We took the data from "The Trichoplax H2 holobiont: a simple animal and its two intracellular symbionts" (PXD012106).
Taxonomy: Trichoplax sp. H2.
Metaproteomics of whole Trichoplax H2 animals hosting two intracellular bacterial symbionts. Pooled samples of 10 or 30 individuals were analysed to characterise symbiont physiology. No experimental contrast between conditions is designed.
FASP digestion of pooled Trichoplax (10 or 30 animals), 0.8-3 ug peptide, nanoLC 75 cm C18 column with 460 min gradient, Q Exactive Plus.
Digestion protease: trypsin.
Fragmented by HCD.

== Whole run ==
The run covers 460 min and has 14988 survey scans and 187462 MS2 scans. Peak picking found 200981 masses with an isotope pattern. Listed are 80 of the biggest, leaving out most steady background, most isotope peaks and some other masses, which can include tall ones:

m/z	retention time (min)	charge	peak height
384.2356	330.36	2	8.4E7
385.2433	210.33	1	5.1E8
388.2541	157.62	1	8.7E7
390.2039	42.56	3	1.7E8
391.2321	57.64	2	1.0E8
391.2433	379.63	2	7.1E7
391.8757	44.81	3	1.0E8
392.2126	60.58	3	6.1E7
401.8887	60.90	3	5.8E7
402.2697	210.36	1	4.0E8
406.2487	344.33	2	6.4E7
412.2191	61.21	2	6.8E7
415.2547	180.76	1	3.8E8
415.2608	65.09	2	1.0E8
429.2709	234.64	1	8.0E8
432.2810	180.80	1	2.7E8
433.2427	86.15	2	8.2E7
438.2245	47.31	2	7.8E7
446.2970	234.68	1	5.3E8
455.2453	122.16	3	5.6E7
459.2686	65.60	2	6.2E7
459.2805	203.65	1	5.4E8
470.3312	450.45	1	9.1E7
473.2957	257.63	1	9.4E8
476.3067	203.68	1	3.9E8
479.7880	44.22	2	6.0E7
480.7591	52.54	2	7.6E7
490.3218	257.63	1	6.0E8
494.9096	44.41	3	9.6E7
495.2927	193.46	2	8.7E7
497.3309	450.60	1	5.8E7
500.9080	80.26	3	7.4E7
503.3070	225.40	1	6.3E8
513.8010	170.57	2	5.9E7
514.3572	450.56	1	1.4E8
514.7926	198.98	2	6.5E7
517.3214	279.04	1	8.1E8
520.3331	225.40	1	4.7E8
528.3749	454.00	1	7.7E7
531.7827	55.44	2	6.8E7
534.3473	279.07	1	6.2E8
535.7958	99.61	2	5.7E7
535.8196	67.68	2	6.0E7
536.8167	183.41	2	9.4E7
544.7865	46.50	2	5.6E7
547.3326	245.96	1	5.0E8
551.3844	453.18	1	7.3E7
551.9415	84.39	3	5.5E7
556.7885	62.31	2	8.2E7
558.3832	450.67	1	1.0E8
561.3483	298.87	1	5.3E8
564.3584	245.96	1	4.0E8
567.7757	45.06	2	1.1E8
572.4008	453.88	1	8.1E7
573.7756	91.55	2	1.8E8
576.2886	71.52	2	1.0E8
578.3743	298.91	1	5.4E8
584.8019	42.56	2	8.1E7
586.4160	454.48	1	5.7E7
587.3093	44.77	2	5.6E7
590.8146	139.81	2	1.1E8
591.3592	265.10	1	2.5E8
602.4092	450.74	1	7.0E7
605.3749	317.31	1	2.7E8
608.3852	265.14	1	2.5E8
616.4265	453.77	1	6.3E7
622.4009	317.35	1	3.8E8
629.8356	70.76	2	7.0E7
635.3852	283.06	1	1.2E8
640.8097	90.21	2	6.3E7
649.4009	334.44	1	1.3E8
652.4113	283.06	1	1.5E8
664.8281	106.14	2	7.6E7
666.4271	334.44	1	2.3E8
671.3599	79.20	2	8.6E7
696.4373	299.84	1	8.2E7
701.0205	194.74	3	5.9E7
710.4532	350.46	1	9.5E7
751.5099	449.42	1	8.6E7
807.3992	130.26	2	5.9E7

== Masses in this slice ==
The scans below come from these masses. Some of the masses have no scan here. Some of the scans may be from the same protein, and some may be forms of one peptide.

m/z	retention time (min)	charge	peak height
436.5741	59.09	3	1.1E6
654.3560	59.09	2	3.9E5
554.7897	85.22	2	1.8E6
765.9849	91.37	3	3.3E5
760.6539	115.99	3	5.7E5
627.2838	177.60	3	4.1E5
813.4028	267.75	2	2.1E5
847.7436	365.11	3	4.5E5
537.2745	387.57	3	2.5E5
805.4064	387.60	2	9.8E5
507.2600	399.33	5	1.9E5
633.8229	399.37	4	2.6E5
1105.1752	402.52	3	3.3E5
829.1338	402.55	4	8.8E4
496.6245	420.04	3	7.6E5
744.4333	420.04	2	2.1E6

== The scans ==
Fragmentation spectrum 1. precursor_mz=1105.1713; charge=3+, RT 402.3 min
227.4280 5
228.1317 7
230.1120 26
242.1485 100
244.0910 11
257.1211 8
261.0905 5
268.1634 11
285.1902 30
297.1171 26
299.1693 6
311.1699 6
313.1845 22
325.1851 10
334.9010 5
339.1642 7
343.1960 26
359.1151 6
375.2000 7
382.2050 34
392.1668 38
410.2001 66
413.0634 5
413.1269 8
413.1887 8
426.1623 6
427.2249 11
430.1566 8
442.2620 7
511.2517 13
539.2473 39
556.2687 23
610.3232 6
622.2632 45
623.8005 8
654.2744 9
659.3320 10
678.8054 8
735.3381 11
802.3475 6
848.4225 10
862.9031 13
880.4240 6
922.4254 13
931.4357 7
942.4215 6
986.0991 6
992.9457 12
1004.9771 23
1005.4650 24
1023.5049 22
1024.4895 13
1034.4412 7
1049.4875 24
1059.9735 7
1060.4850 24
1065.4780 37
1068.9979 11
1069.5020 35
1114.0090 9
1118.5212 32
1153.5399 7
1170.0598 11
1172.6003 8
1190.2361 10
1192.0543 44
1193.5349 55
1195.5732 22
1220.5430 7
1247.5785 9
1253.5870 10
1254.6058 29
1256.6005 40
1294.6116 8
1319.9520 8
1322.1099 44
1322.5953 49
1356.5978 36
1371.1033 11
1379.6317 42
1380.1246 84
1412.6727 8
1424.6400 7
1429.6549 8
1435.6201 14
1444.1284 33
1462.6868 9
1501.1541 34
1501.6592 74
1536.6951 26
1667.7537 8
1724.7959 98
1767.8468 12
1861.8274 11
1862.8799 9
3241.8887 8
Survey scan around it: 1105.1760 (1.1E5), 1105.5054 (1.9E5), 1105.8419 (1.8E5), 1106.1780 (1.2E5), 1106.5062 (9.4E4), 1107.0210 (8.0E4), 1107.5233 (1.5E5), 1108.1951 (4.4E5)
Candidates, best first: {"AGLANEDMEFVQFHPTGIYGAGC[+57.0215]LITEGC[+57.0215]R": 0.99}
From: Succinate dehydrogenase [ubiquinone] flavoprotein subunit, mitochondrial (TRIADDRAFT_38520, B3SD21, Trichoplax adhaerens)
Labelled peaks: 228.1317 -> int VQ | 242.1485 -> b3 | 244.0910 -> int NE | 261.0905 -> int ME | 285.1902 -> a4 | 299.1693 -> int LAN | 313.1845 -> b4 | 359.1151 -> int NED | 375.2000 -> int FVQ | 392.1668 -> y3 | 410.2001 -> b5-NH3 | 413.1887 -> int QFH | 427.2249 -> b5 | 430.1566 -> int ANED | 539.2473 -> b6-NH3 | 556.2687 -> b6 | 622.2632 -> y5 | 654.2744 -> b7-NH3 | 678.8054 -> y12^2 | 735.3381 -> y6 | 802.3475 -> b8 | 848.4225 -> y7 | 862.9031 -> y16^2 | 922.4254 -> y17-H2O^2 | 931.4357 -> y17^2 | 1004.9771 -> y18^2 | 1060.4850 -> y19-NH3^2 | 1065.4780 -> y9 | 1068.9979 -> y19^2 | 1118.5212 -> y20^2 | 1153.5399 -> b22^2 | 1192.0543 -> y21^2 | 1193.5349 -> y11 | 1247.5785 -> y22-H2O^2 | 1256.6005 -> y22^2 | 1322.1099 -> y23^2 | 1356.5978 -> y12 | 1371.1033 -> y24-NH3^2 | 1379.6317 -> y24^2 | 1380.1246 -> y24^2 iso1 | 1435.6201 -> b13-NH3 | 1444.1284 -> y25^2 | 1501.1541 -> y26^2 | 1501.6592 -> y26^2 iso1 | 1536.6951 -> y27^2 | 1724.7959 -> y16

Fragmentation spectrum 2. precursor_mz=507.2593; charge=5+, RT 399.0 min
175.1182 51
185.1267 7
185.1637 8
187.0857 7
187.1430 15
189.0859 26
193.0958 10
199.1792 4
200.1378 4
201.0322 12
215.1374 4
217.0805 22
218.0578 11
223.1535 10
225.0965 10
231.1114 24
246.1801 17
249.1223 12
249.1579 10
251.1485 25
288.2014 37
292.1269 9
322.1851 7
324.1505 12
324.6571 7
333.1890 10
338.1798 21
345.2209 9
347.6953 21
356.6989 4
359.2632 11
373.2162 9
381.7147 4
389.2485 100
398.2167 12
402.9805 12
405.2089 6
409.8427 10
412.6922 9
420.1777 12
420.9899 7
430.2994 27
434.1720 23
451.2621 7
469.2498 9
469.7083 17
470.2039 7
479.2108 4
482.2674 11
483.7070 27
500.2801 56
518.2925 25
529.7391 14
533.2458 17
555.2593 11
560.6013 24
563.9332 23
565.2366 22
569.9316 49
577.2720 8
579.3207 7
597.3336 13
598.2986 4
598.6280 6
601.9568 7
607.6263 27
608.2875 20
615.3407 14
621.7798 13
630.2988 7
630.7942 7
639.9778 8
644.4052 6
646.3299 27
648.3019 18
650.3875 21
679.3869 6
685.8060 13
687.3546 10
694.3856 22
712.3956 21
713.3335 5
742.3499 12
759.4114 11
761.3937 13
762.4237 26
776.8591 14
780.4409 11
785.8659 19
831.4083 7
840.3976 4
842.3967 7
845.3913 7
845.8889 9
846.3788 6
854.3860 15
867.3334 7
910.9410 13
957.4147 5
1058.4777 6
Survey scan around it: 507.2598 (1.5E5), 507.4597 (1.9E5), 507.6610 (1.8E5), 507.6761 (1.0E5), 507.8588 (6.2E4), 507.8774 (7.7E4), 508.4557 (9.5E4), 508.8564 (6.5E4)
Candidates, best first: {"GC[+57.0215]GPDKDHVYLQLSHLPPETLR": 0.99}
From: Succinate dehydrogenase [ubiquinone] flavoprotein subunit, mitochondrial (TRIADDRAFT_38520, B3SD21, Trichoplax adhaerens)
Labelled peaks: 175.1182 -> y1 | 187.1430 -> int TL-CO | 215.1374 -> int TL | 218.0578 -> b2 | 223.1535 -> int HL-CO | 225.0965 -> int SH | 251.1485 -> int HL | 288.2014 -> y2 | 338.1798 -> int LSH | 347.6953 -> y6-H2O^2 | 356.6989 -> y6^2 | 389.2485 -> y3 | 405.2089 -> int YLQ | 434.1720 -> b8^2 | 451.2621 -> int LSHL | 483.7070 -> b9^2 | 500.2801 -> y4-H2O | 518.2925 -> y4 | 565.2366 -> b10^2 | 569.9316 -> b15^3 | 597.3336 -> y5-H2O | 607.6263 -> b16^3 | 615.3407 -> y5 | 621.7798 -> b11^2 | 639.9778 -> b17^3 | 685.8060 -> b12^2 | 694.3856 -> y6-H2O | 712.3956 -> y6 | 742.3499 -> b13^2 | 776.8591 -> b14-H2O^2 | 785.8659 -> b14^2 | 845.3913 -> b15-H2O^2 | 845.8889 -> b15-NH3^2 | 854.3860 -> b15^2 | 867.3334 -> b8 | 910.9410 -> b16^2

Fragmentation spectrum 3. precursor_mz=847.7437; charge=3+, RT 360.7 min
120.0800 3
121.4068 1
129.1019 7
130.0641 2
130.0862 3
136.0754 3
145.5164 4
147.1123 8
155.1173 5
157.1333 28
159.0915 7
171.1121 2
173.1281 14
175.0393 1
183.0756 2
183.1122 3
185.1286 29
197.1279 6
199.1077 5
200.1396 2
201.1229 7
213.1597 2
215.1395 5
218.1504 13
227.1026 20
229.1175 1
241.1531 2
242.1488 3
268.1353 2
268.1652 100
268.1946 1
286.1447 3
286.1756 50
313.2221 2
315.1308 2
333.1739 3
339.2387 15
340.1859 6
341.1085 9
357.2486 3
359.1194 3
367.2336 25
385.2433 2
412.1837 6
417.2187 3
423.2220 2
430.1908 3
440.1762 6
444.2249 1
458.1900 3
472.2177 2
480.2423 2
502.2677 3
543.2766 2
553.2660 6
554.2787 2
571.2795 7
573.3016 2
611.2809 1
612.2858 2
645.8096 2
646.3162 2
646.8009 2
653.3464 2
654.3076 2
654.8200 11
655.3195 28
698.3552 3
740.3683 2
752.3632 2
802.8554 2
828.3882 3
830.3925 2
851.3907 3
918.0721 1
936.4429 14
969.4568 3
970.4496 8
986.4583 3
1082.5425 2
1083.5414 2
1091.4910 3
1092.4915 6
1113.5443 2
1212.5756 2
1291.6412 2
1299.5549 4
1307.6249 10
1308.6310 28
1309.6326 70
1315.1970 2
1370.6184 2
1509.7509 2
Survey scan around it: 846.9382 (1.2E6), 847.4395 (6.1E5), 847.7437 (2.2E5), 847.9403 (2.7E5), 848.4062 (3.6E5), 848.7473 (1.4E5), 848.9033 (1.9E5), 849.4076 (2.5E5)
Candidates, best first: {"EGGDVIVPGLYAAGEAAC[+57.0215]ASVHGANR": 0.90}
From: Succinate dehydrogenase [ubiquinone] flavoprotein subunit, mitochondrial (TRIADDRAFT_38520, B3SD21, Trichoplax adhaerens)
Labelled peaks: 136.0754 -> Imm-Y | 341.1085 -> b4-H2O | 359.1194 -> b4 | 417.2187 -> y4 | 430.1908 -> a5 | 440.1762 -> b5-H2O | 458.1900 -> b5 | 553.2660 -> b6-H2O | 554.2787 -> y5 | 653.3464 -> y6 | 802.8554 -> y16^2 | 936.4429 -> y19^2 | 1082.5425 -> b11-H2O | 1083.5414 -> y22-NH3^2 | 1370.6184 -> y14
Further peaks fit a co-eluting peptide: ALTVPELTQQMFDAK (2+, m/z 846.44): 147.1123 -> y1 | 185.1286 -> b2 | 218.1504 -> y2 | 286.1756 -> b3 | 333.1739 -> y3 | 385.2433 -> b4 | 480.2423 -> y4 | 611.2809 -> y5 | 1307.6249 -> y11

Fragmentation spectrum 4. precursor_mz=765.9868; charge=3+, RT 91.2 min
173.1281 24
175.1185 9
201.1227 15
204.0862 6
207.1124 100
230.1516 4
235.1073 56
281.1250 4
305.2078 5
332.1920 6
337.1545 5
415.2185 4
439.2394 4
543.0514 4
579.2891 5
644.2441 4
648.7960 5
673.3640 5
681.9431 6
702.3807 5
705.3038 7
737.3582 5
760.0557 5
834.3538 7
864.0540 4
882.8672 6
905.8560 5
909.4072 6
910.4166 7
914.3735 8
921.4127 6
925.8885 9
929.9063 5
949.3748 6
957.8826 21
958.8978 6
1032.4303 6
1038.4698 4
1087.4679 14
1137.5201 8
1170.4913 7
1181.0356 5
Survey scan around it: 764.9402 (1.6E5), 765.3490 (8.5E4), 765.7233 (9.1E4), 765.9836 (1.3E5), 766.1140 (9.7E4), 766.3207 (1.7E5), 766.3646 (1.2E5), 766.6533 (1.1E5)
Candidates, best first: {"AYFSC[+57.0215]TSAHTC[+57.0215]TGDGTAM[+15.9949]VSR": 0.90}
From: Succinate dehydrogenase [ubiquinone] flavoprotein subunit, mitochondrial (TRIADDRAFT_38520, B3SD21, Trichoplax adhaerens)
Labelled peaks: 175.1185 -> y1 | 207.1124 -> a2 | 235.1073 -> b2 | 579.2891 -> y5 | 673.3640 -> y7-CH4SO | 737.3582 -> y7 | 834.3538 -> y16^2 | 905.8560 -> y17-NH3^2 | 909.4072 -> y9 | 910.4166 -> y9 iso1 | 914.3735 -> y17^2 | 925.8885 -> y18-CH4SO^2 | 949.3748 -> y18-NH3^2 | 957.8826 -> y18^2 | 1170.4913 -> y11

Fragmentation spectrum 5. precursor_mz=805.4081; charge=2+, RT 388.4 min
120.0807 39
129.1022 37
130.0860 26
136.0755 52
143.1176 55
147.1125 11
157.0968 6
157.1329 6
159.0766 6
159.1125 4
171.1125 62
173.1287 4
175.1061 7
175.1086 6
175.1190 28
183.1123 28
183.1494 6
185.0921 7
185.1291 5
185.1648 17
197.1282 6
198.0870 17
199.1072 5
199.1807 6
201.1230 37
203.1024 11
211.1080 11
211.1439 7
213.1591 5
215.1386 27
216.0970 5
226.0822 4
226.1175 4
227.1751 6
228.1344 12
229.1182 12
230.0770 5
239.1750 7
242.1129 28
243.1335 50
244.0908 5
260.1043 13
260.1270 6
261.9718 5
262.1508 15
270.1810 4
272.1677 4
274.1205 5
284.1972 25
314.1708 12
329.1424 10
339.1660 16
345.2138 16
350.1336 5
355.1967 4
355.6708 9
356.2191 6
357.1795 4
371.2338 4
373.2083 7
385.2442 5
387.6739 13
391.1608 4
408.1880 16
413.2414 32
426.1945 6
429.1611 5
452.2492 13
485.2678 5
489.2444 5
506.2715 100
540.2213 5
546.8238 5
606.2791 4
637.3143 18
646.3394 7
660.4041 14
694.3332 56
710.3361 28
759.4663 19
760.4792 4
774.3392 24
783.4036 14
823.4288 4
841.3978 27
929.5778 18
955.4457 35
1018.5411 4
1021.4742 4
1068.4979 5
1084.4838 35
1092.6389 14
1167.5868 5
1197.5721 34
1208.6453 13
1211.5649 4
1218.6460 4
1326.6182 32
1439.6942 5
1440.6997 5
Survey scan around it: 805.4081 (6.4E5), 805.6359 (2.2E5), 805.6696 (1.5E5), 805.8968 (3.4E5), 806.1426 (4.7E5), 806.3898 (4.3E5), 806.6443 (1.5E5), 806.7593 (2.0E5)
Candidates, best first: {"AVIELENFGMPFSR": 0.99}
From: Succinate dehydrogenase [ubiquinone] flavoprotein subunit, mitochondrial (TRIADDRAFT_38520, B3SD21, Trichoplax adhaerens)
Labelled peaks: 120.0807 -> Imm-F | 143.1176 -> a2 | 171.1125 -> b2 | 175.1190 -> y1 | 185.1648 -> int VI-CO | 213.1591 -> int VI | 215.1386 -> int IE-CO | 216.0970 -> int EN-CO | 226.0822 -> int EN-H2O | 243.1335 -> int IE | 244.0908 -> int EN | 262.1508 -> y2 | 284.1972 -> b3 | 339.1660 -> int LEN-H2O | 356.2191 -> int IEL | 357.1795 -> int LEN | 385.2442 -> a4 | 391.1608 -> int ENF | 413.2414 -> b4 | 489.2444 -> y4-NH3 | 506.2715 -> y4 | 637.3143 -> y5 | 694.3332 -> y6 | 841.3978 -> y7 | 955.4457 -> y8 | 1084.4838 -> y9 | 1197.5721 -> y10 | 1326.6182 -> y11 | 1439.6942 -> y12 | 1440.6997 -> y12 iso1

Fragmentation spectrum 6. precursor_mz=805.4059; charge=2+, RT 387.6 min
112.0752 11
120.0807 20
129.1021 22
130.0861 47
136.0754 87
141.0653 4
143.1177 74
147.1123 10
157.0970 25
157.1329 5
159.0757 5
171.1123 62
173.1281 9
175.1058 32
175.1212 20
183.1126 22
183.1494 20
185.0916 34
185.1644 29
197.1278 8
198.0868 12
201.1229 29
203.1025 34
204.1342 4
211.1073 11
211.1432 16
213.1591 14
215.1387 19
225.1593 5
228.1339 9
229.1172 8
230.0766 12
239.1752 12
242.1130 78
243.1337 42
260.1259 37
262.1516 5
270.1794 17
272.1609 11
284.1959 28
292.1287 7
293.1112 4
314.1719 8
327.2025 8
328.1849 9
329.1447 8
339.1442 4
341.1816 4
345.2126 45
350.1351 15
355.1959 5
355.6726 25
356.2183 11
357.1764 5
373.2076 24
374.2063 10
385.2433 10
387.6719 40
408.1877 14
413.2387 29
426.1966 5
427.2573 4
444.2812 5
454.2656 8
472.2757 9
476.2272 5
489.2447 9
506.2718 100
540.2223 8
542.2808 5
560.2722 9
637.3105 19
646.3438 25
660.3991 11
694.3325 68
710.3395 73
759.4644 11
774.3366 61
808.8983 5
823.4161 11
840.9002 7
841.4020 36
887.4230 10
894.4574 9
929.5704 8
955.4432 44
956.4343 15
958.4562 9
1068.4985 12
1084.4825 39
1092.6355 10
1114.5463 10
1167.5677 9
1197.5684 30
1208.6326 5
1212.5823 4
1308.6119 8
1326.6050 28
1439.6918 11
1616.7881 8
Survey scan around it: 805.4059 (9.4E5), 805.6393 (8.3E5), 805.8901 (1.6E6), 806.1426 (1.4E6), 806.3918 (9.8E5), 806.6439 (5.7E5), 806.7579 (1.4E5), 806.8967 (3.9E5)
Same precursor as scan 5. Shared peaks include that scan's y5, y6, y7, y8, y9, y10, y11 and y12.
Candidates, best first: {"AVIELENFGMPFSR": 0.99}
From: Succinate dehydrogenase [ubiquinone] flavoprotein subunit, mitochondrial (TRIADDRAFT_38520, B3SD21, Trichoplax adhaerens)
Labelled peaks: 120.0807 -> Imm-F | 143.1177 -> a2 | 171.1123 -> b2 | 175.1212 -> y1 | 262.1516 -> y2 | 284.1959 -> b3 | 356.2183 -> int IEL | 357.1764 -> int LEN | 385.2433 -> a4 | 413.2387 -> b4 | 489.2447 -> y4-NH3 | 506.2718 -> y4 | 637.3105 -> y5 | 694.3325 -> y6 | 841.4020 -> y7 | 955.4432 -> y8 | 1084.4825 -> y9 | 1197.5684 -> y10 | 1308.6119 -> y11-H2O | 1326.6050 -> y11 | 1439.6918 -> y12
Further peaks fit a co-eluting peptide: TTGIVLDSGDGVSHTVPIYEGYALPHAM[+15.9949]M[+15.9949]R (4+, m/z 805.64): 203.1025 -> b2 | 260.1259 -> b3 | 373.2076 -> b4 | 472.2757 -> b5 | 540.2223 -> y4 | 774.3366 -> y6 | 887.4230 -> y7 | 958.4562 -> y8

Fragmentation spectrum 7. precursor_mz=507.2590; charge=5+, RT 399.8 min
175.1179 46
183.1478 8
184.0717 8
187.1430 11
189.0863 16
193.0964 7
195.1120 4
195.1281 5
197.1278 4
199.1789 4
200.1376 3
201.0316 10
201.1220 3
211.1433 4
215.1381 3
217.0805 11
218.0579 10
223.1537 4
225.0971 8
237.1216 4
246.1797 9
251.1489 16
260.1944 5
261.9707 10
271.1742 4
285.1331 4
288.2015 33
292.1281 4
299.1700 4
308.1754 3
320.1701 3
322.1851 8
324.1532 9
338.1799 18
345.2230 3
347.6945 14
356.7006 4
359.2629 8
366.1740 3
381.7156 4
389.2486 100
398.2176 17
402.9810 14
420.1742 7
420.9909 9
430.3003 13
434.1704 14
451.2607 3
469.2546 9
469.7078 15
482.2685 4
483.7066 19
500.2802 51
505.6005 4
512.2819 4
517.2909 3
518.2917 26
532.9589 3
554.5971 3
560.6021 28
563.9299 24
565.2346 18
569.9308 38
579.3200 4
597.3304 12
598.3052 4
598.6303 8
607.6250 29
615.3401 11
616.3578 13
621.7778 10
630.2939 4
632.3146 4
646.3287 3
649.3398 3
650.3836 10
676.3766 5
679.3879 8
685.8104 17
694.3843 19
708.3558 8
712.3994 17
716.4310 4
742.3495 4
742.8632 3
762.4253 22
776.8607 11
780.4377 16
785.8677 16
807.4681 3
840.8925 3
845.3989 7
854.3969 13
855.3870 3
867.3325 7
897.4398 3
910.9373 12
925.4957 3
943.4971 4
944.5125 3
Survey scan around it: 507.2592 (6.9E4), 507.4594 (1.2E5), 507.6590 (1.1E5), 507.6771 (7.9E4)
Same precursor as scan 2. Recurring here: that scan's b16^3, y1, y2, y3, y4, y5, y6 and y6^2.
Candidates, best first: {"GC[+57.0215]GPDKDHVYLQLSHLPPETLR": 0.99}
From: Succinate dehydrogenase [ubiquinone] flavoprotein subunit, mitochondrial (TRIADDRAFT_38520, B3SD21, Trichoplax adhaerens)
Labelled peaks: 175.1179 -> y1 | 183.1478 -> int LP-CO | 187.1430 -> int TL-CO | 195.1120 -> int PP | 195.1281 -> y3^2 | 197.1278 -> int TL-H2O | 201.1220 -> int LS | 211.1433 -> int LP | 215.1381 -> int TL | 218.0579 -> b2 | 223.1537 -> int HL-CO | 225.0971 -> int SH | 251.1489 -> int HL | 271.1742 -> y2-NH3 | 288.2015 -> y2 | 299.1700 -> y5-H2O^2 | 308.1754 -> y5^2 | 320.1701 -> int LSH-H2O | 324.1532 -> int PPE | 338.1799 -> int LSH | 347.6945 -> y6-H2O^2 | 356.7006 -> y6^2 | 389.2486 -> y3 | 434.1704 -> b8^2 | 451.2607 -> int LSHL | 483.7066 -> b9^2 | 500.2802 -> y4-H2O | 518.2917 -> y4 | 565.2346 -> b10^2 | 569.9308 -> b15^3 | 597.3304 -> y5-H2O | 607.6250 -> b16^3 | 615.3401 -> y5 | 621.7778 -> b11^2 | 685.8104 -> b12^2 | 694.3843 -> y6-H2O | 712.3994 -> y6 | 742.3495 -> b13^2 | 776.8607 -> b14-H2O^2 | 785.8677 -> b14^2 | 807.4681 -> y7-H2O | 845.3989 -> b15-H2O^2 | 854.3969 -> b15^2 | 867.3325 -> b8 | 910.9373 -> b16^2

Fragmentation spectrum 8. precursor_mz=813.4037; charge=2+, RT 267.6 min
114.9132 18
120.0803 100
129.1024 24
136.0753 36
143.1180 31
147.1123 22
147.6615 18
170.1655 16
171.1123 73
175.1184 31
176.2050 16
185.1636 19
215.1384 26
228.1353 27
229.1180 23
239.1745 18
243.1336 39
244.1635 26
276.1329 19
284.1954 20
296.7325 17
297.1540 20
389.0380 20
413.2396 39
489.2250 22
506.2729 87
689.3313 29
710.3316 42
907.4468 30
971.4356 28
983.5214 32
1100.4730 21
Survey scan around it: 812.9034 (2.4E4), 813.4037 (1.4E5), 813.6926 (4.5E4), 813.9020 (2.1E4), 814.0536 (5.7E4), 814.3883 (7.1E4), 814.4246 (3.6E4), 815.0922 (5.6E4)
Against scan 5, the neutral mass is about 15.99 Da heavier. The peaks in common include scan 5's b2, b3, b4, y1 and y4. Shifted by that mass: scan 5's y6 to 710.3316, y8 to 971.4356, y9 to 1100.4730.
Candidates, best first: {"AVIELENFGM[+15.9949]PFSR": 0.99}
From: Succinate dehydrogenase [ubiquinone] flavoprotein subunit, mitochondrial (TRIADDRAFT_38520, B3SD21, Trichoplax adhaerens)
Labelled peaks: 120.0803 -> Imm-F | 143.1180 -> a2 | 171.1123 -> b2 | 175.1184 -> y1 | 215.1384 -> int IE-CO | 243.1336 -> int IE | 284.1954 -> b3 | 413.2396 -> b4 | 506.2729 -> y4 | 710.3316 -> y6 | 971.4356 -> y8 | 1100.4730 -> y9

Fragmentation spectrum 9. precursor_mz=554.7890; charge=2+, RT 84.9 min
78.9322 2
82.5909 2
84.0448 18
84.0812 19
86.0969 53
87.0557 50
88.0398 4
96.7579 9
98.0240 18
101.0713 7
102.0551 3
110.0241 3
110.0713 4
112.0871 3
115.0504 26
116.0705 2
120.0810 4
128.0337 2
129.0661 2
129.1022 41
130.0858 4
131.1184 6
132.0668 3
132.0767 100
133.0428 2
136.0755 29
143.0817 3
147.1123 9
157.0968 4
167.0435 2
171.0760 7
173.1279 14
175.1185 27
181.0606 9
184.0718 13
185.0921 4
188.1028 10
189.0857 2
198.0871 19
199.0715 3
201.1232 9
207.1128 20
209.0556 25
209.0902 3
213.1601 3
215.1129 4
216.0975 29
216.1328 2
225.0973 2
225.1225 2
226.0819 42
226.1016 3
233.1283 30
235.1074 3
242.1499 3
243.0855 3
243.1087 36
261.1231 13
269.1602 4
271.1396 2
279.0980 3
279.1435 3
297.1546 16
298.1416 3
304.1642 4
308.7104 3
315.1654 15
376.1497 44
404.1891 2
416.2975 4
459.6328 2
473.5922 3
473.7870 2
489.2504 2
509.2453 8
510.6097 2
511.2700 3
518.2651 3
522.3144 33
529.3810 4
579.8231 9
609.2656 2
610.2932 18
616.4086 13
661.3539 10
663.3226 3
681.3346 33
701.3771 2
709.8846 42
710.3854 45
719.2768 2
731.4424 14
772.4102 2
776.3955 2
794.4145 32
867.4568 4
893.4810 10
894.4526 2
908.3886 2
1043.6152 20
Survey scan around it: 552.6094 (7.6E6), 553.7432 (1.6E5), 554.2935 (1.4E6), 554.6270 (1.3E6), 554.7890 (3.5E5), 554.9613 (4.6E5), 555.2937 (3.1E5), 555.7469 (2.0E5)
Candidates, best first: {"NTVLATGGYGR": 0.99}
From: Succinate dehydrogenase [ubiquinone] flavoprotein subunit, mitochondrial (TRIADDRAFT_38520, B3SD21, Trichoplax adhaerens)
Labelled peaks: 86.0969 -> Imm-L/I | 87.0557 -> a1 | 112.0871 -> Imm-R-NH3 | 136.0755 -> Imm-Y | 175.1185 -> y1 | 188.1028 -> a2 | 198.0871 -> b2-H2O | 199.0715 -> b2-NH3 | 215.1129 -> y2-NH3 | 216.0975 -> b2 | 297.1546 -> b3-H2O | 298.1416 -> b3-NH3 | 315.1654 -> b3 | 489.2504 -> y10-NH3^2 | 509.2453 -> y5 | 610.2932 -> y6 | 663.3226 -> y7-H2O | 681.3346 -> y7 | 794.4145 -> y8 | 893.4810 -> y9
Further peaks fit a co-eluting peptide: NQPYDPSKDSILKR (3+, m/z 554.29): 243.1087 -> b2 | 416.2975 -> y3 | 529.3810 -> y4 | 616.4086 -> y5 | 731.4424 -> y6 | 1043.6152 -> y9

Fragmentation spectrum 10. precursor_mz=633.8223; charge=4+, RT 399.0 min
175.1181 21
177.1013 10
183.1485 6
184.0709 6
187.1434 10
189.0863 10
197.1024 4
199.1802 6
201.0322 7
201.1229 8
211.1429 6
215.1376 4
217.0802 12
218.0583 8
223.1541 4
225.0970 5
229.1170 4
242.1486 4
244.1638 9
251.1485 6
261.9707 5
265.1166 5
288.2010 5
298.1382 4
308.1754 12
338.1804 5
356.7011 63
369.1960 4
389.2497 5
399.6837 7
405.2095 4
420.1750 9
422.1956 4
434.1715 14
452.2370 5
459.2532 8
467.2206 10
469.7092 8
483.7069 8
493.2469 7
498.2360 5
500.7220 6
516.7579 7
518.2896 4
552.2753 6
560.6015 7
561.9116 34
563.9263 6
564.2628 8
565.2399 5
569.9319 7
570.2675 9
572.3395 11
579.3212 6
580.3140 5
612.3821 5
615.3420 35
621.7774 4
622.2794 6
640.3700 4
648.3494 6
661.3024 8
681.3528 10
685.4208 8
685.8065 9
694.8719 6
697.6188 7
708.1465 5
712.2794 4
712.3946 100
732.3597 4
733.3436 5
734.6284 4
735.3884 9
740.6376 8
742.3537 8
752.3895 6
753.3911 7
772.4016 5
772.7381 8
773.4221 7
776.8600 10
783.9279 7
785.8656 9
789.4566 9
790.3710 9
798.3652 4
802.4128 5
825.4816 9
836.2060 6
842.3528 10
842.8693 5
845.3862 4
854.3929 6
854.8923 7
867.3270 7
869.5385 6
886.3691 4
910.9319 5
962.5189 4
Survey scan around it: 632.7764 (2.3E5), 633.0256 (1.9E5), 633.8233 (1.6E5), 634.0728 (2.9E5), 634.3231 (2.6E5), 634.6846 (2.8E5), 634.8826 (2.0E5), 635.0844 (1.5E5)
Same neutral mass as scan 2, at another charge and at about the same time. The peaks in common include that scan's b16^2, y1, y2, y3, y4, y5, y6 and y6^2.
Candidates, best first: {"GC[+57.0215]GPDKDHVYLQLSHLPPETLR": 0.99}
From: Succinate dehydrogenase [ubiquinone] flavoprotein subunit, mitochondrial (TRIADDRAFT_38520, B3SD21, Trichoplax adhaerens)
Labelled peaks: 175.1181 -> y1 | 183.1485 -> int LP-CO | 187.1434 -> int TL-CO | 197.1024 -> int SH-CO | 201.1229 -> int LS | 211.1429 -> int LP | 215.1376 -> int TL | 218.0583 -> b2 | 223.1541 -> int HL-CO | 225.0970 -> int SH | 242.1486 -> int LQ | 251.1485 -> int HL | 288.2010 -> y2 | 308.1754 -> y5^2 | 338.1804 -> int LSH | 356.7011 -> y6^2 | 389.2497 -> y3 | 405.2095 -> int YLQ | 434.1715 -> b8^2 | 483.7069 -> b9^2 | 518.2896 -> y4 | 565.2399 -> b10^2 | 569.9319 -> b15^3 | 570.2675 -> b15^3 iso1 | 615.3420 -> y5 | 621.7774 -> b11^2 | 622.2794 -> b11^2 iso1 | 685.8065 -> b12^2 | 712.3946 -> y6 | 733.3436 -> b13-H2O^2 | 742.3537 -> b13^2 | 753.3911 -> y19^3 | 772.4016 -> y20^3 | 772.7381 -> y20^3 iso1 | 776.8600 -> b14-H2O^2 | 783.9279 -> y13^2 | 785.8656 -> b14^2 | 825.4816 -> y7 | 845.3862 -> b15-H2O^2 | 854.3929 -> b15^2 | 854.8923 -> b15^2 iso1 | 867.3270 -> b8 | 910.9319 -> b16^2

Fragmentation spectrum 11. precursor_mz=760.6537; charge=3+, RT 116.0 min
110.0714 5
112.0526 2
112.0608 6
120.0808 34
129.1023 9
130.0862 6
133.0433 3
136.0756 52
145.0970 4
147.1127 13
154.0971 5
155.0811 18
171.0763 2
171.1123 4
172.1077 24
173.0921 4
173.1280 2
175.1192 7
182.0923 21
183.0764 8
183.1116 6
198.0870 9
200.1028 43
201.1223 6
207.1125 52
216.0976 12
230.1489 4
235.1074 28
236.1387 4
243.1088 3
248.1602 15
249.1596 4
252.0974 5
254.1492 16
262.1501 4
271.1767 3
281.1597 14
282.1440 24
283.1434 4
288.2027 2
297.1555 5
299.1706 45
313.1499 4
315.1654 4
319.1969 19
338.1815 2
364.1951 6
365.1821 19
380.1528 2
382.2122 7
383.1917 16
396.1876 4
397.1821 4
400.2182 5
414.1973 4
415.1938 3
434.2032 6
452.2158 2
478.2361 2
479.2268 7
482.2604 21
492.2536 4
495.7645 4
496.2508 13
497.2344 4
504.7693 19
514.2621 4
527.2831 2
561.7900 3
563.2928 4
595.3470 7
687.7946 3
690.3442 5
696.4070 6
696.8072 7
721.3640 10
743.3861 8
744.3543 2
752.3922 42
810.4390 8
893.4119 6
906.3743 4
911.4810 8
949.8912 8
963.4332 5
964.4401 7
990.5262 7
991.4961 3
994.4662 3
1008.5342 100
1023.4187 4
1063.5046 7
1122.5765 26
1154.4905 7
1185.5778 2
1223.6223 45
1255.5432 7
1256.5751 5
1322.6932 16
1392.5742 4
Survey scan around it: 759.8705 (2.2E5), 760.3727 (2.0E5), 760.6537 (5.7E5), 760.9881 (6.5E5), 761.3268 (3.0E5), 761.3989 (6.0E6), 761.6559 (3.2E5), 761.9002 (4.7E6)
Compared with scan 4, this peptide measures about 16.00 Da lighter. The peaks in common include that scan's b2 and y1. Moved by the same mass, divided by the ion's charge: that scan's y5 to 563.2928, y7 to 721.3640, y9 to 893.4119, y11 to 1154.4905, y17^2 to 906.3743.
Candidates, best first: {"AYFSC[+57.0215]TSAHTC[+57.0215]TGDGTAMVSR": 0.99}
From: Succinate dehydrogenase [ubiquinone] flavoprotein subunit, mitochondrial (TRIADDRAFT_38520, B3SD21, Trichoplax adhaerens)
Labelled peaks: 110.0714 -> Imm-H | 120.0808 -> Imm-F | 133.0433 -> Imm-C(cam) | 136.0756 -> Imm-Y | 172.1077 -> y3-H2O^2 | 175.1192 -> y1 | 207.1125 -> a2 | 235.1074 -> b2 | 262.1501 -> y2 | 397.1821 -> int TSAH | 492.2536 -> y4 | 563.2928 -> y5 | 687.7946 -> y13-H2O^2 | 696.8072 -> y13^2 | 721.3640 -> y7 | 893.4119 -> y9 | 906.3743 -> y17^2 | 949.8912 -> y18^2 | 994.4662 -> y10 | 1023.4187 -> y19^2 | 1154.4905 -> y11 | 1255.5432 -> y12 | 1392.5742 -> y13
Further peaks fit a co-eluting peptide: QAVTNPTNTLYATK (2+, m/z 761.40): 147.1127 -> y1 | 200.1028 -> b2 | 248.1602 -> y2 | 299.1706 -> b3 | 319.1969 -> y3 | 400.2182 -> b4 | 482.2604 -> y4 | 514.2621 -> b5 | 595.3470 -> y5 | 810.4390 -> y7 | 911.4810 -> y8 | 1008.5342 -> y9 | 1122.5765 -> y10 | 1223.6223 -> y11 | 1322.6932 -> y12

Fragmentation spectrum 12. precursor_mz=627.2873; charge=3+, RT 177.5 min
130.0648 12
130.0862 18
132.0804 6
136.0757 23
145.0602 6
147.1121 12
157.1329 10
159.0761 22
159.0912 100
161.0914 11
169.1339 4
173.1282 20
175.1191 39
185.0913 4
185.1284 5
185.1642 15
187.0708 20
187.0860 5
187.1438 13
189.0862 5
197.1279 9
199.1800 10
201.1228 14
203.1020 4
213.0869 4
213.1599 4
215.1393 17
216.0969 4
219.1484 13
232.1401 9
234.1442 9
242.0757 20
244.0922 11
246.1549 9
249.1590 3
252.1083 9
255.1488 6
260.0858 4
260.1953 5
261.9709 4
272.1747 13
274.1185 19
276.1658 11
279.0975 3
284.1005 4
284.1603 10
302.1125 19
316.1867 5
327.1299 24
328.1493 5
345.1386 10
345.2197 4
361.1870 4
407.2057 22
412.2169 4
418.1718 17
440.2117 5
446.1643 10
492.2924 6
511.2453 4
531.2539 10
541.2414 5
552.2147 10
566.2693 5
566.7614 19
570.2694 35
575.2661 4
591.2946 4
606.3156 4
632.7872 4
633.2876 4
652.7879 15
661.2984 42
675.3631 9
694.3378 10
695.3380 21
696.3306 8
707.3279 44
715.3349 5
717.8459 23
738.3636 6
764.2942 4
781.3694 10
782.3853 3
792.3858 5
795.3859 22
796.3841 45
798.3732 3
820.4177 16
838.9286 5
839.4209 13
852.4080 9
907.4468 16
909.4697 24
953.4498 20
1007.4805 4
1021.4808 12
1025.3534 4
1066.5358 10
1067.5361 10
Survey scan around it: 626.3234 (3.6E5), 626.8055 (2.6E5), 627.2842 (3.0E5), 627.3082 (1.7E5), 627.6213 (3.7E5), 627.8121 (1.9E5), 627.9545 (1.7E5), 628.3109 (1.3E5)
Candidates, best first: {"GSDWLGDQNSIHYMTR": 0.99}
From: Succinate dehydrogenase [ubiquinone] flavoprotein subunit, mitochondrial (TRIADDRAFT_38520, B3SD21, Trichoplax adhaerens)
Labelled peaks: 136.0757 -> Imm-Y | 145.0602 -> b2 | 159.0912 -> Imm-W | 175.1191 -> y1 | 242.0757 -> b3-H2O | 260.0858 -> b3 | 276.1658 -> y2 | 407.2057 -> y3 | 418.1718 -> a4 | 446.1643 -> b4 | 511.2453 -> y8^2 | 541.2414 -> b5-H2O | 566.2693 -> y9-H2O^2 | 566.7614 -> y9-NH3^2 | 570.2694 -> y4 | 632.7872 -> y10^2 | 633.2876 -> y10^2 iso1 | 652.7879 -> y11-NH3^2 | 661.2984 -> y11^2 | 707.3279 -> y5 | 717.8459 -> y12^2 | 820.4177 -> y6 | 907.4468 -> y7 | 1021.4808 -> y8
Further peaks fit a co-eluting peptide: TSLTNFIDESK (2+, m/z 627.81): 147.1121 -> y1 | 189.0862 -> b2 | 234.1442 -> y2 | 591.2946 -> y5 | 738.3636 -> y6 | 852.4080 -> y7 | 953.4498 -> y8 | 1066.5358 -> y9

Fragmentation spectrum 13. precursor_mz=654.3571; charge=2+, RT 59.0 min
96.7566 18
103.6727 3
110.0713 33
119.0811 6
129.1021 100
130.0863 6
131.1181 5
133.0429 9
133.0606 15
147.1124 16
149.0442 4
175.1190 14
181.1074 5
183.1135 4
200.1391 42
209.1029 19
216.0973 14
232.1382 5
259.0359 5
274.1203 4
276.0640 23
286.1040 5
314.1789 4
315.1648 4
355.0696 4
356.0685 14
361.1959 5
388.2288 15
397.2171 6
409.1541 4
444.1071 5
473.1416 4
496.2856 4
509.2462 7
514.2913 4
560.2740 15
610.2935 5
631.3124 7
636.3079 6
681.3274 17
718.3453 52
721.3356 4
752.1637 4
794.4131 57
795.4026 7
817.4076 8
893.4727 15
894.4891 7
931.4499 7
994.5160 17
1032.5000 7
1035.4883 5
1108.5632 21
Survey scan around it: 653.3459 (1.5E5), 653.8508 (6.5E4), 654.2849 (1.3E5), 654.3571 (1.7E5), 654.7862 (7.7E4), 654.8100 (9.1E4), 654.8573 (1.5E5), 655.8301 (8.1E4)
Against scan 9, the neutral mass is about 199.14 Da heavier. Shared peaks include that scan's y1, y5, y6, y7, y8 and y9. Shifted by that mass: that scan's b3 to 514.2913 (b5 here).
Candidates, best first: {"AKNTVLATGGYGR": 0.99}
From: Succinate dehydrogenase [ubiquinone] flavoprotein subunit, mitochondrial (TRIADDRAFT_38520, B3SD21, Trichoplax adhaerens)
Labelled peaks: 175.1190 -> y1 | 183.1135 -> b2-NH3 | 200.1391 -> b2 | 216.0973 -> int TGG | 232.1382 -> y2 | 314.1789 -> b3 | 315.1648 -> int NTV | 397.2171 -> b4-H2O | 496.2856 -> b5-H2O | 509.2462 -> y5 | 514.2913 -> b5 | 610.2935 -> y6 | 681.3274 -> y7 | 794.4131 -> y8 | 893.4727 -> y9 | 994.5160 -> y10 | 1108.5632 -> y11

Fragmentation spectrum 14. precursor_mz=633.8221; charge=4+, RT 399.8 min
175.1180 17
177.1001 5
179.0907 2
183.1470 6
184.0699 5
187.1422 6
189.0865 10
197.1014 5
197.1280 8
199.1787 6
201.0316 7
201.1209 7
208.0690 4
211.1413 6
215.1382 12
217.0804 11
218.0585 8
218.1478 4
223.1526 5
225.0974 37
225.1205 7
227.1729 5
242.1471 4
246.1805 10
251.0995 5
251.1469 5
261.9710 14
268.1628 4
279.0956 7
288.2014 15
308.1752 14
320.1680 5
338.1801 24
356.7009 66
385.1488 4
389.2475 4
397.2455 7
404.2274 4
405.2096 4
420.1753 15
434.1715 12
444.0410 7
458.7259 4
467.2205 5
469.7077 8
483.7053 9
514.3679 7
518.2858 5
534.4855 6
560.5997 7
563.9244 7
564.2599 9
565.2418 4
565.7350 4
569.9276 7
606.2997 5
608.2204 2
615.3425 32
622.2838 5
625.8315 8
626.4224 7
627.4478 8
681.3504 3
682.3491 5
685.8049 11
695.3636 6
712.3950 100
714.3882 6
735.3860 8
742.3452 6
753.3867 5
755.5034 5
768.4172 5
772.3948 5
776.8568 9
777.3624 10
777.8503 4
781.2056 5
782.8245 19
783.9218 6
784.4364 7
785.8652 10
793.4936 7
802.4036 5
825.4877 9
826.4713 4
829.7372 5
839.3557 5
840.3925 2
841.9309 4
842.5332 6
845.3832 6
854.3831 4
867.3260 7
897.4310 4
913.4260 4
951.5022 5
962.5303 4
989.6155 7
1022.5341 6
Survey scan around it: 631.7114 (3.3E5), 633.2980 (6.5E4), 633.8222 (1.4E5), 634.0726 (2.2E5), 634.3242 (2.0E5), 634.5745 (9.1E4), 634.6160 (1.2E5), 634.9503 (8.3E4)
Same neutral mass as scan 7, in a different charge state and at about the same time. The peaks in common include scan 7's y1, y2, y3, y4, y5, y5^2, y6 and y6^2.
Candidates, best first: {"GC[+57.0215]GPDKDHVYLQLSHLPPETLR": 0.99}
From: Succinate dehydrogenase [ubiquinone] flavoprotein subunit, mitochondrial (TRIADDRAFT_38520, B3SD21, Trichoplax adhaerens)
Labelled peaks: 175.1180 -> y1 | 183.1470 -> int LP-CO | 187.1422 -> int TL-CO | 197.1014 -> int SH-CO | 197.1280 -> int TL-H2O | 201.1209 -> int LS | 211.1413 -> int LP | 215.1382 -> int TL | 218.0585 -> b2 | 223.1526 -> int HL-CO | 225.0974 -> int SH | 242.1471 -> int LQ | 251.1469 -> int HL | 288.2014 -> y2 | 308.1752 -> y5^2 | 320.1680 -> int LSH-H2O | 338.1801 -> int LSH | 356.7009 -> y6^2 | 389.2475 -> y3 | 405.2096 -> int YLQ | 434.1715 -> b8^2 | 483.7053 -> b9^2 | 518.2858 -> y4 | 565.2418 -> b10^2 | 569.9276 -> b15^3 | 615.3425 -> y5 | 685.8049 -> b12^2 | 695.3636 -> y6-NH3 | 712.3950 -> y6 | 742.3452 -> b13^2 | 753.3867 -> y19^3 | 772.3948 -> y20^3 | 776.8568 -> b14-H2O^2 | 777.3624 -> b14-NH3^2 | 783.9218 -> y13^2 | 785.8652 -> b14^2 | 825.4877 -> y7 | 845.3832 -> b15-H2O^2 | 854.3831 -> b15^2 | 867.3260 -> b8 | 962.5303 -> y8

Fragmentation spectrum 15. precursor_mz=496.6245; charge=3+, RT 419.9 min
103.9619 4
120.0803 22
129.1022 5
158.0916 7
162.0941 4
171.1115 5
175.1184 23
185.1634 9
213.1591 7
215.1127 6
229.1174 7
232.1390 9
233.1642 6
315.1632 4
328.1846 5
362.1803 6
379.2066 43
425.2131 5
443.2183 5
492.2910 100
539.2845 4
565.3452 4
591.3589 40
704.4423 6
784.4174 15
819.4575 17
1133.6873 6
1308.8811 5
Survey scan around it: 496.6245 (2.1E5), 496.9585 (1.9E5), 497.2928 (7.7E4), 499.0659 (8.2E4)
Candidates, best first: {"LGANSLLDLVIFGR": 0.99}
From: Succinate dehydrogenase [ubiquinone] flavoprotein subunit, mitochondrial (TRIADDRAFT_38520, B3SD21, Trichoplax adhaerens)
Labelled peaks: 120.0803 -> Imm-F | 158.0916 -> y1-NH3 | 171.1115 -> b2 | 175.1184 -> y1 | 185.1634 -> int LV-CO | 213.1591 -> int LV | 215.1127 -> y2-NH3 | 229.1174 -> int LD | 232.1390 -> y2 | 315.1632 -> int NSL | 328.1846 -> int DLV | 362.1803 -> y3-NH3 | 379.2066 -> y3 | 425.2131 -> b5-H2O | 443.2183 -> b5 | 492.2910 -> y4 | 539.2845 -> b6-NH3 | 591.3589 -> y5 | 704.4423 -> y6 | 784.4174 -> b8

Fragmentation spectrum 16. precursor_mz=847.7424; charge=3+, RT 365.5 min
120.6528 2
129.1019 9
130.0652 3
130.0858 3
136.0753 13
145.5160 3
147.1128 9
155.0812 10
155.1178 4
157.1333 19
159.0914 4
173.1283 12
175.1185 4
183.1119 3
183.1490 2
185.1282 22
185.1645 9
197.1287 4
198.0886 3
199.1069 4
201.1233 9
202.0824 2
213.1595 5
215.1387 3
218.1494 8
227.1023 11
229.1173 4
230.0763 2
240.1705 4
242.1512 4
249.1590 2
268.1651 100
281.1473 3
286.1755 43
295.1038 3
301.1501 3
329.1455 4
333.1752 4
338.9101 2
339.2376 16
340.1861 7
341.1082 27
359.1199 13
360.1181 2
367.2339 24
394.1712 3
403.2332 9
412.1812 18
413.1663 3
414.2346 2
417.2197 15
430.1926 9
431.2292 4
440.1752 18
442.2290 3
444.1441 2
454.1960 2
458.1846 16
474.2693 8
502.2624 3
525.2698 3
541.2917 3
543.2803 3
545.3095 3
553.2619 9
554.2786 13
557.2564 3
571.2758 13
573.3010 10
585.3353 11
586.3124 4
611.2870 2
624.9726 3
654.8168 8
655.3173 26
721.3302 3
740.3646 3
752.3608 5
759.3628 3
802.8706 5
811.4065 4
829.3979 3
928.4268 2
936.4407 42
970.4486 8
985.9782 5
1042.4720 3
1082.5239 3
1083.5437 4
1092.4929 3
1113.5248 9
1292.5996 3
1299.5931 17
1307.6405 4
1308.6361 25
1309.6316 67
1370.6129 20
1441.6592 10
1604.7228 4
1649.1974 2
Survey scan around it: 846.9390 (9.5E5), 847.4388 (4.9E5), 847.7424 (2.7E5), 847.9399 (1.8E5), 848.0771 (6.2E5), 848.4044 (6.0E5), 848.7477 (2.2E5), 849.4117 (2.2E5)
Same precursor as scan 3, but 5 min later. Recurring here: that scan's b4, b5, y4, y5, y14, y16^2 and y19^2.
Candidates, best first: {"EGGDVIVPGLYAAGEAAC[+57.0215]ASVHGANR": 0.99}
From: Succinate dehydrogenase [ubiquinone] flavoprotein subunit, mitochondrial (TRIADDRAFT_38520, B3SD21, Trichoplax adhaerens)
Labelled peaks: 136.0753 -> Imm-Y | 175.1185 -> y1 | 230.0763 -> int GGD | 268.1651 -> int PGL | 329.1455 -> int GGDV | 341.1082 -> b4-H2O | 359.1199 -> b4 | 367.2339 -> int IVPG | 417.2197 -> y4 | 430.1926 -> a5 | 431.2292 -> int PGLY | 440.1752 -> b5-H2O | 458.1846 -> b5 | 502.2624 -> int PGLYA | 543.2803 -> a6 | 553.2619 -> b6-H2O | 554.2786 -> y5 | 557.2564 -> y11^2 | 571.2758 -> b6 | 573.3010 -> int PGLYAA | 721.3302 -> y15^2 | 802.8706 -> y16^2 | 811.4065 -> y8 | 936.4407 -> y19^2 | 985.9782 -> y20^2 | 1042.4720 -> y10 | 1082.5239 -> b23-H2O^2 | 1083.5437 -> y22-NH3^2 | 1113.5248 -> y11 | 1299.5931 -> y13 | 1370.6129 -> y14 | 1441.6592 -> y15 | 1604.7228 -> y16

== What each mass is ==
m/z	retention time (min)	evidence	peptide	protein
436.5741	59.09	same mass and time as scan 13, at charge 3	AKNTVLATGGYGR	Succinate dehydrogenase [ubiquinone] flavoprotein subunit, mitochondrial (B3SD21)
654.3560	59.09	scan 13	AKNTVLATGGYGR	Succinate dehydrogenase [ubiquinone] flavoprotein subunit, mitochondrial (B3SD21)
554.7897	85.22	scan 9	NTVLATGGYGR	Succinate dehydrogenase [ubiquinone] flavoprotein subunit, mitochondrial (B3SD21)
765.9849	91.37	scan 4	AYFSC[+57.0215]TSAHTC[+57.0215]TGDGTAM[+15.9949]VSR	Succinate dehydrogenase [ubiquinone] flavoprotein subunit, mitochondrial (B3SD21)
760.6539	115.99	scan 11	AYFSC[+57.0215]TSAHTC[+57.0215]TGDGTAMVSR	Succinate dehydrogenase [ubiquinone] flavoprotein subunit, mitochondrial (B3SD21)
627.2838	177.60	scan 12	GSDWLGDQNSIHYMTR	Succinate dehydrogenase [ubiquinone] flavoprotein subunit, mitochondrial (B3SD21)
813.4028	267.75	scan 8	AVIELENFGM[+15.9949]PFSR	Succinate dehydrogenase [ubiquinone] flavoprotein subunit, mitochondrial (B3SD21)
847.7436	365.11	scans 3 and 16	EGGDVIVPGLYAAGEAAC[+57.0215]ASVHGANR	Succinate dehydrogenase [ubiquinone] flavoprotein subunit, mitochondrial (B3SD21)
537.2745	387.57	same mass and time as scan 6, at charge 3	AVIELENFGMPFSR	Succinate dehydrogenase [ubiquinone] flavoprotein subunit, mitochondrial (B3SD21)
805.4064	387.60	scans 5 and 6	AVIELENFGMPFSR	Succinate dehydrogenase [ubiquinone] flavoprotein subunit, mitochondrial (B3SD21)
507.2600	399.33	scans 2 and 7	GC[+57.0215]GPDKDHVYLQLSHLPPETLR	Succinate dehydrogenase [ubiquinone] flavoprotein subunit, mitochondrial (B3SD21)
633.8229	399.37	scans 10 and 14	GC[+57.0215]GPDKDHVYLQLSHLPPETLR	Succinate dehydrogenase [ubiquinone] flavoprotein subunit, mitochondrial (B3SD21)
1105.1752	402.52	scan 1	AGLANEDMEFVQFHPTGIYGAGC[+57.0215]LITEGC[+57.0215]R	Succinate dehydrogenase [ubiquinone] flavoprotein subunit, mitochondrial (B3SD21)
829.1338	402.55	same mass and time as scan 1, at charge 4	AGLANEDMEFVQFHPTGIYGAGC[+57.0215]LITEGC[+57.0215]R	Succinate dehydrogenase [ubiquinone] flavoprotein subunit, mitochondrial (B3SD21)
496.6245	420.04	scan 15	LGANSLLDLVIFGR	Succinate dehydrogenase [ubiquinone] flavoprotein subunit, mitochondrial (B3SD21)
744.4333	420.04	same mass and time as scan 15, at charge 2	LGANSLLDLVIFGR	Succinate dehydrogenase [ubiquinone] flavoprotein subunit, mitochondrial (B3SD21)

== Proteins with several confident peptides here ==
- Scans 1, 2, 3, 4, 5, 6, 7, 8, 9, 10, 11, 12, 13, 14, 15 and 16: 9 peptides of Succinate dehydrogenase [ubiquinone] flavoprotein subunit, mitochondrial (TRIADDRAFT_38520, B3SD21, Trichoplax adhaerens). These scans cover residues 52-67, 72-85, 172-235, 279-300 and 350-389 of its 588 residues.